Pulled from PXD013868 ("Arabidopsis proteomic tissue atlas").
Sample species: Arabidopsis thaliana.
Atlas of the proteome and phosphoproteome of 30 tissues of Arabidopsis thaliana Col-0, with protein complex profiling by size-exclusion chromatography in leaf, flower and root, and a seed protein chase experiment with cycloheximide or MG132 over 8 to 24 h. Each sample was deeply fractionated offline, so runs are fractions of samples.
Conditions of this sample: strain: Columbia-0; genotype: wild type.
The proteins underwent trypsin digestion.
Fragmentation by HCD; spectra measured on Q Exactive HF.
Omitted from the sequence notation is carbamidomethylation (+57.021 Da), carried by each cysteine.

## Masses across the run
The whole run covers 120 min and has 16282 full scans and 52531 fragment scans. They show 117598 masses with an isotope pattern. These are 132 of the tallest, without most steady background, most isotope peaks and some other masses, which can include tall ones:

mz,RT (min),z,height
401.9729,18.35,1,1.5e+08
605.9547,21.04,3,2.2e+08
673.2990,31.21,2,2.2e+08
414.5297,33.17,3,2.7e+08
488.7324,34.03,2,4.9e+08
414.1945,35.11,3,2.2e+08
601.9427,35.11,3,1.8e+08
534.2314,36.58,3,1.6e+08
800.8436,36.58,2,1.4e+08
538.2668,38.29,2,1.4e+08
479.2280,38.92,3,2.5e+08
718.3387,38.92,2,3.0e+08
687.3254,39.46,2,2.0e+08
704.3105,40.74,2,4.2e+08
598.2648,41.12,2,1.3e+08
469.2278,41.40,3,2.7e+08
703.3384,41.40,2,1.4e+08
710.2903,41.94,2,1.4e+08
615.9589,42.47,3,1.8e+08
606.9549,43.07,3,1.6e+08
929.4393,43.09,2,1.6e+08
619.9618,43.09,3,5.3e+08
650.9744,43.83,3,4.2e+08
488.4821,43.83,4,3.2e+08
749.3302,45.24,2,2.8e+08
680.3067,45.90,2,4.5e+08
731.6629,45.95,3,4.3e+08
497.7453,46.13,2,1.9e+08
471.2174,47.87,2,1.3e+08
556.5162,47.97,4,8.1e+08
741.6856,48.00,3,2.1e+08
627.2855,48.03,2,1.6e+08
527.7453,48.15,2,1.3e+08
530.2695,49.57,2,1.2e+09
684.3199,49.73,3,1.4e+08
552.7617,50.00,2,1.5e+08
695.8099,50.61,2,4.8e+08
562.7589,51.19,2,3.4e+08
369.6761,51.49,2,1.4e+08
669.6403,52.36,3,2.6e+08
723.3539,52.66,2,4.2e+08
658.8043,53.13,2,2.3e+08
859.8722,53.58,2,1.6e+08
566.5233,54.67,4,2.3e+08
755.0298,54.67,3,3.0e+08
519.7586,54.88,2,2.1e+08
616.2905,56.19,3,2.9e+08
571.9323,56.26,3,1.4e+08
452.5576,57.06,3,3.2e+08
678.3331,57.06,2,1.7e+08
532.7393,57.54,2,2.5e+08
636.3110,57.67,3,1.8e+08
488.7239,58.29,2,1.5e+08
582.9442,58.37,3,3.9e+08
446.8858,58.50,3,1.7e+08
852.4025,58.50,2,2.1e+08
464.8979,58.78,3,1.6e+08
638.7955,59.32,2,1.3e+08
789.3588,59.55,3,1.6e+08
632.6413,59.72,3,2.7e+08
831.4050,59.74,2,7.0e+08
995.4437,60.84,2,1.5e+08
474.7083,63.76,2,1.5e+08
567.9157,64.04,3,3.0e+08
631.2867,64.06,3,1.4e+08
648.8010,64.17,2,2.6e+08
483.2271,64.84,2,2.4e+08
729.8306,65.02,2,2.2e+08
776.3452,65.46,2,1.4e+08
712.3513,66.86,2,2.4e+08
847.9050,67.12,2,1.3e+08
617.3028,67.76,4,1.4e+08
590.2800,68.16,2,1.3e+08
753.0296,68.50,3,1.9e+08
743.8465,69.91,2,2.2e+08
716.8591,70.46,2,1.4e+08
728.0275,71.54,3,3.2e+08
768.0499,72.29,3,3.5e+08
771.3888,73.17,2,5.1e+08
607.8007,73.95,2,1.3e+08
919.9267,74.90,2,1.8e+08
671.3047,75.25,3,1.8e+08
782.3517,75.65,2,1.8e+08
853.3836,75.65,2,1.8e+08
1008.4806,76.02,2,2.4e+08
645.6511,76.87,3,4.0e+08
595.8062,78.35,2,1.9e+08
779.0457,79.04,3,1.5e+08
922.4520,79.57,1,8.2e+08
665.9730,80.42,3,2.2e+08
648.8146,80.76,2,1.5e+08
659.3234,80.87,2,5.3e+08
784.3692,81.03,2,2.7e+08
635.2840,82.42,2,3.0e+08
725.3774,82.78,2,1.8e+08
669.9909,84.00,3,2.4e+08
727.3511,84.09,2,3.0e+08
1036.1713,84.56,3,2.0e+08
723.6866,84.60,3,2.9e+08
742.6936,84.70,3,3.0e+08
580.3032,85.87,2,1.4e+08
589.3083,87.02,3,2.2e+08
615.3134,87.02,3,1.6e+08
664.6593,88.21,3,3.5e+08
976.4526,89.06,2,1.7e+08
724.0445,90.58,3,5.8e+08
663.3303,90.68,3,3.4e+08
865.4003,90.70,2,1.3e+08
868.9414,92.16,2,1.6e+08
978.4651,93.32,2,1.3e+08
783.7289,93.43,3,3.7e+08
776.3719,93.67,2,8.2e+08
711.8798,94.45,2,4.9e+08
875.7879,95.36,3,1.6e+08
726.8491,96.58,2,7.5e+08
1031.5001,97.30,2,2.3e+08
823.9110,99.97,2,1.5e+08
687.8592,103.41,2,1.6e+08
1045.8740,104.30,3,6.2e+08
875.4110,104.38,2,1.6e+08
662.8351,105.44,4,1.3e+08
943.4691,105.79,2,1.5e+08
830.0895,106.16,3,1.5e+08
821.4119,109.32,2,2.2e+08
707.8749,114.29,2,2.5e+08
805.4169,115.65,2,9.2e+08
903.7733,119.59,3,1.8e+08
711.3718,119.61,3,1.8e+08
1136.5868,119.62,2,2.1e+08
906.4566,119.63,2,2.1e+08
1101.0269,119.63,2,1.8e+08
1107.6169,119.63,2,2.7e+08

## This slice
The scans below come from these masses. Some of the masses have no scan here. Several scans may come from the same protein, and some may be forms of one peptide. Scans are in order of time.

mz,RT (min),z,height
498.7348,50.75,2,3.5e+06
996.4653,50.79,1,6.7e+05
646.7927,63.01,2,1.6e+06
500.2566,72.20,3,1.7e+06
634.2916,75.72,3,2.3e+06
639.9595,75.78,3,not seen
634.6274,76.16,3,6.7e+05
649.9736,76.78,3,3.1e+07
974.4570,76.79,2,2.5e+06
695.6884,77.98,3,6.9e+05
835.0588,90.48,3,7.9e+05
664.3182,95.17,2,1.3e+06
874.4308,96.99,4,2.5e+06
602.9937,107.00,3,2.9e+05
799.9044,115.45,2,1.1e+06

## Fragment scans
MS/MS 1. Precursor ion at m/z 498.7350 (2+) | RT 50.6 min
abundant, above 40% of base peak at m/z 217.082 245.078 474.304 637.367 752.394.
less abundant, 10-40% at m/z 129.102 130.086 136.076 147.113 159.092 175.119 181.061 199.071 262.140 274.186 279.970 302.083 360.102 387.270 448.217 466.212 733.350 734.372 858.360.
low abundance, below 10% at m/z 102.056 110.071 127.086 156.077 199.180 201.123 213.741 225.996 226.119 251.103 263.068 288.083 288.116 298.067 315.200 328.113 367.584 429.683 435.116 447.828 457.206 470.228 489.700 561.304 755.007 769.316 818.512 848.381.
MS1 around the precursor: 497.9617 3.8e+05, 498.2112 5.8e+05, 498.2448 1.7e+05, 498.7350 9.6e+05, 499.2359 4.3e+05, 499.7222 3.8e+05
Matches:
1. DEDYSLVR: confident
Labelled peaks:
y1 +R: 175.119
y2 +V: 274.186
y3 +L: 387.270
y4 +S: 474.304
y5 +Y: 637.367
y6 +D: 752.394
b2 +DE: 245.078
b3 +D: 360.102
a2: 217.082
int. SL: 201.123
int. YS: 251.103
immonium E: 102.056
immonium Y: 136.076

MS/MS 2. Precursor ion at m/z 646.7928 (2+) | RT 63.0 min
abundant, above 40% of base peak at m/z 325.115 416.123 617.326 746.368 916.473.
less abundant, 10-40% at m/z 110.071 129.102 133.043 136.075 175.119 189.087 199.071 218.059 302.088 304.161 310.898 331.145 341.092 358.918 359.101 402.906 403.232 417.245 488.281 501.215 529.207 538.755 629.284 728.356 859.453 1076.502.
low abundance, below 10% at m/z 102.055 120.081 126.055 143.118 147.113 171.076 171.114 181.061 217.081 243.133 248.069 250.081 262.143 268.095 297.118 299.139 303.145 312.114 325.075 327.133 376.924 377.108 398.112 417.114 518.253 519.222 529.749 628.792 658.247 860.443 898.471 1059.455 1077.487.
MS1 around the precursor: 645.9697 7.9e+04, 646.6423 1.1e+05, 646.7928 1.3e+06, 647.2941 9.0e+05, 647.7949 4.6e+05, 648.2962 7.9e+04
Matches:
1. ESCGLEEALER: confident
Labelled peaks:
y1 +R: 175.119
y2 +E: 304.161
y3 +L: 417.245
y4 +A: 488.281
y5 +E: 617.326
y6 +E: 746.368
y7 +L: 859.453
y8 +G: 916.473
y9 +C: 1076.502
y9^2: 538.755
b2 +ES: 217.081
b3 +C: 377.108
y6-H2O: 728.356
y8-H2O: 898.471
y9-H2O^2: 529.749
b2-H2O: 199.071
b3-H2O: 359.101
b4-H2O: 416.123
b5-H2O: 529.207
b6-H2O: 658.247
a1: 102.055
a2: 189.087
int. GL-CO: 143.118
int. GL: 171.114
int. CG: 218.059
int. LE: 243.133
int. SC: 248.069
int. CGL: 331.145
immonium C(cam): 133.043

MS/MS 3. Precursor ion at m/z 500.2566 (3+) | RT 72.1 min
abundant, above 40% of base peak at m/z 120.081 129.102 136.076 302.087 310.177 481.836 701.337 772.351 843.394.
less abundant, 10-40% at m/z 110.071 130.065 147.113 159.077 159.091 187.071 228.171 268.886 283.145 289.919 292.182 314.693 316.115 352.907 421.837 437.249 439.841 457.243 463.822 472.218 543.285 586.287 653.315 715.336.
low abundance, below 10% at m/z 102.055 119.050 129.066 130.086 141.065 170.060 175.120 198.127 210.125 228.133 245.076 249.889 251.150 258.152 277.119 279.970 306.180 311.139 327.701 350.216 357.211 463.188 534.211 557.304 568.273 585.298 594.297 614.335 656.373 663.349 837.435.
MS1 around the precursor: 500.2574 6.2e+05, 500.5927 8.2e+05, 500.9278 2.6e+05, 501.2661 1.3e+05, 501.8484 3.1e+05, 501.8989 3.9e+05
Matches:
1. VKEWLAGEEFYK: confident
Labelled peaks:
y1 +K: 147.113
y2 +Y: 310.177
y3 +F: 457.243
y4 +E: 586.287
y5 +E: 715.336
y6 +G: 772.351
y7 +A: 843.394
b2 +VK: 228.171
b3 +E: 357.211
b4 +W: 543.285
b5 +L: 656.373
y1-H2O: 129.102
y1-NH3: 130.086
y4-H2O: 568.273
int. GEE: 316.115
immonium E: 102.055
immonium F: 120.081
immonium Y: 136.076
immonium W: 159.091
Probably co-isolated: HLVSPEAIDYLDK [z=3] - b2 251.150, b3 350.216, b4 437.249, y5 653.315, b6 663.349, y7 837.435

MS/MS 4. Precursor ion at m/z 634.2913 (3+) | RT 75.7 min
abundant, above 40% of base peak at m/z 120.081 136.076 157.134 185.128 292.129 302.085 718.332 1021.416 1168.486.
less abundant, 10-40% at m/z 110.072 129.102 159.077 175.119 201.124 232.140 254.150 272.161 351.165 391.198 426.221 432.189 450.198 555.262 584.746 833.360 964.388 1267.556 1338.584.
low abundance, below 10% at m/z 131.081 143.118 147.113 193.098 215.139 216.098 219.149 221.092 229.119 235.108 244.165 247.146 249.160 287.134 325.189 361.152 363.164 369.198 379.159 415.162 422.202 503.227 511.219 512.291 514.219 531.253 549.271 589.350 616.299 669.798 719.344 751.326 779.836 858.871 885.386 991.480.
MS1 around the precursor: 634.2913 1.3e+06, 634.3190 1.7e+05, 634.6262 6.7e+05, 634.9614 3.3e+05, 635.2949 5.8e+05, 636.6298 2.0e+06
Matches:
1. LASAGYAVFGMDYEGHGR: confident
Labelled peaks:
y1 +R: 175.119
y2 +G: 232.140
y3 +H: 369.198
y4 +G: 426.221
y5 +E: 555.262
y6 +Y: 718.332
y7 +D: 833.360
y8 +M: 964.388
y9 +G: 1021.416
y9^2: 511.219
y10 +F: 1168.486
y10^2: 584.746
y11 +V: 1267.556
y12 +A: 1338.584
y12^2: 669.798
y13^2 +Y: 751.326
y14^2 +G: 779.836
y16^2 +SA: 858.871
b2 +LA: 185.128
b3 +S: 272.161
y17-H2O^2: 885.386
b3-H2O: 254.150
b4-H2O: 325.189
b7-H2O: 616.299
a2: 157.134
a3: 244.165
int. AS-CO: 131.081
int. AS: 159.077
int. GY-CO: 193.098
int. SAG: 216.098
int. VF-CO: 219.149
int. GY: 221.092
int. YA: 235.108
int. VF: 247.146
int. ASAG: 287.134
int. AGY: 292.129
int. AGYA: 363.164
int. SAGY: 379.159
int. GYAV: 391.198
immonium H: 110.072
immonium F: 120.081
immonium Y: 136.076

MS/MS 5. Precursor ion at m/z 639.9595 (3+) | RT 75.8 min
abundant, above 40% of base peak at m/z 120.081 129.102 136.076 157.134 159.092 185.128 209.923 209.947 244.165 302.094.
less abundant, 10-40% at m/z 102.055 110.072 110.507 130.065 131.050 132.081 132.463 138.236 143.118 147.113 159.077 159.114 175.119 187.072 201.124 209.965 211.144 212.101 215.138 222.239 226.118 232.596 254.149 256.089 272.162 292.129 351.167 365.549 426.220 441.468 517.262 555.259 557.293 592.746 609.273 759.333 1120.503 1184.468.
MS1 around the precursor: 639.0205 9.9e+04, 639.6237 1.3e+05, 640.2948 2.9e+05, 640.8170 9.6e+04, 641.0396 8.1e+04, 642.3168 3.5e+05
Matches:
1. LASAGYAVFGM(+15.99)DYEGHGR via the M+1 peak: probable
Labelled peaks:
y1 +R: 175.119
y4 +GHG: 426.220
y5 +E: 555.259
y10: 1184.468
y10^2: 592.746
y13^2 +YAV: 759.333
b2 +LA: 185.128
b3 +S: 272.162
b3-H2O: 254.149
a2: 157.134
a3: 244.165
int. AS: 159.077
int. EG: 187.072
int. AGY: 292.129
immonium E: 102.055
immonium H: 110.072
immonium F: 120.081
immonium Y: 136.076

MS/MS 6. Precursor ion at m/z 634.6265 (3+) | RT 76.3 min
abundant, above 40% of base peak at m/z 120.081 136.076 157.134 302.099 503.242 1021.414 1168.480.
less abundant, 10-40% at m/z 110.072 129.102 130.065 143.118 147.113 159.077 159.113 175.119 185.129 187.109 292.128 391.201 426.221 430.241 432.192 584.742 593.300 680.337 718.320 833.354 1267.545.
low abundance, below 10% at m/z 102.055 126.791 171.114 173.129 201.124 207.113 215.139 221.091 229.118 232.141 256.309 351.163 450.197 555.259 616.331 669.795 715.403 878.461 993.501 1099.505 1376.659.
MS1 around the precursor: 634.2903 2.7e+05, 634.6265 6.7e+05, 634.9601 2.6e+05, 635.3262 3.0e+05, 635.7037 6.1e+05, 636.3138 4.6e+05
Matches:
1. LASAGYAVFGMDYEGHGR via the M+1 peak: confident
Labelled peaks:
y1 +R: 175.119
y2 +G: 232.141
y4 +GH: 426.221
y5 +E: 555.259
y6 +Y: 718.320
y7 +D: 833.354
y9 +GM: 1021.414
y10 +F: 1168.480
y10^2: 584.742
y11 +V: 1267.545
y12^2 +A: 669.795
b2 +LA: 185.129
a2: 157.134
int. AS: 159.077
int. GY: 221.091
int. AGY: 292.128
immonium E: 102.055
immonium H: 110.072
immonium F: 120.081
immonium Y: 136.076

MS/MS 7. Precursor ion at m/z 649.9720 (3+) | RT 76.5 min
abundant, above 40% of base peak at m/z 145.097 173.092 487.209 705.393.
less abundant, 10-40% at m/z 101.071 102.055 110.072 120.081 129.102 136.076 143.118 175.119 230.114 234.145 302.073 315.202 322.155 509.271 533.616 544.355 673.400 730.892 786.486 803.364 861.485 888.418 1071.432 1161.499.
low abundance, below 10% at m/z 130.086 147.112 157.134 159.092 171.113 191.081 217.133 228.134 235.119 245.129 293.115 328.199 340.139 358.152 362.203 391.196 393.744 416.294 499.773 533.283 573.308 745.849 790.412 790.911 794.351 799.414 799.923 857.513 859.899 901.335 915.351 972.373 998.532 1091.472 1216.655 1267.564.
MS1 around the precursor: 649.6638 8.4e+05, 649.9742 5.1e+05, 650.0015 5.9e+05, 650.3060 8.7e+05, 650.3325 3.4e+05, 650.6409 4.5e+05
Matches:
1. TAGIDDDDFHGVPVFQSK: confident
Labelled peaks:
y1 +K: 147.112
y2 +S: 234.145
y3 +Q: 362.203
y4 +F: 509.271
y6 +PV: 705.393
y8 +GV: 861.485
y9 +H: 998.532
y9^2: 499.773
y10^2 +F: 573.308
y13^2 +DDD: 745.849
y14^2 +D: 803.364
y15^2 +I: 859.899
y16^2 +G: 888.418
b2 +TA: 173.092
b3 +G: 230.114
y1-H2O: 129.102
y1-NH3: 130.086
y14-H2O^2: 794.351
a2: 145.097
int. GI-CO: 143.118
int. GI: 171.113
immonium Q: 101.071
immonium H: 110.072
immonium F: 120.081

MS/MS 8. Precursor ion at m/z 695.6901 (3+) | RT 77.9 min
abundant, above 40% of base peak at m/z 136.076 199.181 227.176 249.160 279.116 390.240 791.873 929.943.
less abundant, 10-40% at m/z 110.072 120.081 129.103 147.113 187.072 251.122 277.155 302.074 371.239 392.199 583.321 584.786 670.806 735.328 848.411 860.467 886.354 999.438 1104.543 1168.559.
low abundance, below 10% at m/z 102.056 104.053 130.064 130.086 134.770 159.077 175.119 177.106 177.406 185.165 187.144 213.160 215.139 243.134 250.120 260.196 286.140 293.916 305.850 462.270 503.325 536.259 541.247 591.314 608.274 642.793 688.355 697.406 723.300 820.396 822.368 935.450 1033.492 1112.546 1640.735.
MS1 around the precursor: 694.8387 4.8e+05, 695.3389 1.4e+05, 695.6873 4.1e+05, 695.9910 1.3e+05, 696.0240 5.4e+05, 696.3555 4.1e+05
Matches:
1. LIYILEGDPNHSDAAESIK: confident
Labelled peaks:
y1 +K: 147.113
y2 +I: 260.196
y8: 820.396
y10^2 +NH: 536.259
y11 +P: 1168.559
y11^2: 584.786
y13^2 +GD: 670.806
y14^2 +E: 735.328
y15^2 +L: 791.873
y16^2 +I: 848.411
y17^2 +Y: 929.943
b2 +LI: 227.176
b3 +Y: 390.240
b4 +I: 503.325
y1-H2O: 129.103
y1-NH3: 130.086
a2: 199.181
int. EG-CO: 159.077
int. EG: 187.072
int. LE-CO: 215.139
int. LE: 243.134
int. IY-CO: 249.160
int. IY: 277.155
immonium E: 102.056
immonium H: 110.072
immonium Y: 136.076

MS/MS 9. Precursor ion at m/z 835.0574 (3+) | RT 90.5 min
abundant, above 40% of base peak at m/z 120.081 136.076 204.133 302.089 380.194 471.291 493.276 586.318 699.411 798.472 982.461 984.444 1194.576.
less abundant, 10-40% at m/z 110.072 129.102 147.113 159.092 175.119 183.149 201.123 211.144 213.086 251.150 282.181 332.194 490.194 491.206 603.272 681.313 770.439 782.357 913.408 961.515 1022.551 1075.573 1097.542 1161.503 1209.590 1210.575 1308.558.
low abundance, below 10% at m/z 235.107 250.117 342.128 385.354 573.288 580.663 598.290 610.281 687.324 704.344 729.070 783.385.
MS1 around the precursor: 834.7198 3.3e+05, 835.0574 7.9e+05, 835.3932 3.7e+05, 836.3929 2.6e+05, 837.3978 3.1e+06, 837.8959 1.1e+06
Matches:
1. DKVFTDNPDEFPLAMTAYDGQK via the M+1 peak: probable
Labelled peaks:
y1 +K: 147.113
y3 +GQ: 332.194
y5 +YD: 610.281
y6 +A: 681.313
y7 +T: 782.357
y8 +M: 913.408
y9 +A: 984.444
y10 +L: 1097.542
y11 +P: 1194.576
b10: 1161.503
b11 +F: 1308.558
y1-H2O: 129.102
int. PLA: 282.181
int. PDE: 342.128
immonium F: 120.081
immonium Y: 136.076

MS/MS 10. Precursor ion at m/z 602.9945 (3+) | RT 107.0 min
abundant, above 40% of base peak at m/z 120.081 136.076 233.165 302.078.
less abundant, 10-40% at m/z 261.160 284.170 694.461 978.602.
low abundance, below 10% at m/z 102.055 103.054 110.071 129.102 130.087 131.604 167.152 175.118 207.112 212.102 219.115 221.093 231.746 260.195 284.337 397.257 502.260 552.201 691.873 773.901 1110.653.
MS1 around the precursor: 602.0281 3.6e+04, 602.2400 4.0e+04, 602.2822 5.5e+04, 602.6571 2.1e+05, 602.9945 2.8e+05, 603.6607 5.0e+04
Matches:
1. FLYGESMGGAVALLLHK via the M+1 peak: probable
Labelled peaks:
y2 +HK: 284.170
y3 +L: 397.257
y6 +ALL: 694.461
y10: 978.602
y14^2: 691.873
b2 +FL: 261.160
y1-H2O: 129.102
y1-NH3: 130.087
a2: 233.165
int. YG: 221.093
immonium E: 102.055
immonium H: 110.071
immonium F: 120.081
immonium Y: 136.076

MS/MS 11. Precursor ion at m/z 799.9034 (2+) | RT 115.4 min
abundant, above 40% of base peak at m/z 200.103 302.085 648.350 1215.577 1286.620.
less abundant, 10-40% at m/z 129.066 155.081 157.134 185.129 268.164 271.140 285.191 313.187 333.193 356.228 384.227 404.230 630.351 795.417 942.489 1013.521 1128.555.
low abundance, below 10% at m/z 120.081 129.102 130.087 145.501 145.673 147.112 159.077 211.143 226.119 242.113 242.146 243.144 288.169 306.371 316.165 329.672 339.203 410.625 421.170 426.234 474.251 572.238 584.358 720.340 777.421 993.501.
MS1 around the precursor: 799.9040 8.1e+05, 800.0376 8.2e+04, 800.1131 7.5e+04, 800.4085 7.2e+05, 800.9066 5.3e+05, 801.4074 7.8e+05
Matches:
1. GAALASDAFFPFAWK: confident
Labelled peaks:
y1 +K: 147.112
y2 +W: 333.193
y3 +A: 404.230
y5 +PF: 648.350
y6 +F: 795.417
y7 +F: 942.489
y8 +A: 1013.521
y9 +D: 1128.555
y10 +S: 1215.577
y11 +A: 1286.620
b2 +GA: 129.066
b3 +A: 200.103
b4 +L: 313.187
b5 +A: 384.227
y1-H2O: 129.102
y1-NH3: 130.087
y2-NH3: 316.165
a4: 285.191
a5: 356.228
int. AL-CO: 157.134
int. AS: 159.077
int. AL: 185.129
int. SDAF: 421.170
immonium F: 120.081

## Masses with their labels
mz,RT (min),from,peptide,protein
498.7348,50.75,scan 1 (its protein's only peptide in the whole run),DEDYSLVR,HINT4 (rests on one peptide)
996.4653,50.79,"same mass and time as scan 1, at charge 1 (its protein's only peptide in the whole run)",DEDYSLVR,HINT4 (rests on one peptide)
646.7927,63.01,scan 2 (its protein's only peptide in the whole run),ESCGLEEALER,Nucleotide exchange factor Fes1 domain-containing protein (A0A654FF51) (rests on one peptide)
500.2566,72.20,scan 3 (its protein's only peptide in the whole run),VKEWLAGEEFYK,AFG1-like ATPase family protein (Q9SKJ6) (rests on one peptide)
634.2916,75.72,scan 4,LASAGYAVFGMDYEGHGR,hypothetical protein (A0A7G2ETM9)
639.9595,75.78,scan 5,LASAGYAVFGM(+15.99)DYEGHGR via the M+1 peak,hypothetical protein (A0A7G2ETM9)
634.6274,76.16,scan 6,LASAGYAVFGMDYEGHGR via the M+1 peak,hypothetical protein (A0A7G2ETM9)
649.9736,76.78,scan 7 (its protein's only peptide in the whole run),TAGIDDDDFHGVPVFQSK,TIC22L (rests on one peptide)
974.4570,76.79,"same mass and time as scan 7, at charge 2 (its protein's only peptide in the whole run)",TAGIDDDDFHGVPVFQSK,TIC22L (rests on one peptide)
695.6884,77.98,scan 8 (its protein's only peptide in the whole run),LIYILEGDPNHSDAAESIK,MUS81 (rests on one peptide)
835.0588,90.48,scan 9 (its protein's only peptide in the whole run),DKVFTDNPDEFPLAMTAYDGQK via the M+1 peak,AGO2 (rests on one peptide)
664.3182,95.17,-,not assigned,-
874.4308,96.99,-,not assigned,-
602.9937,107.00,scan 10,FLYGESMGGAVALLLHK via the M+1 peak,hypothetical protein (A0A7G2ETM9)
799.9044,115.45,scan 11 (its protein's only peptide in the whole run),GAALASDAFFPFAWK,MGS-like domain-containing protein (A0A5S9X4B6) (rests on one peptide)

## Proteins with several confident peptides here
- Scans 4, 5, 6 and 10: 2 peptides of hypothetical protein (AT9943_LOCUS14341, A0A7G2ETM9). These scans cover residues 292-309 and 346-362 of its 951 residues.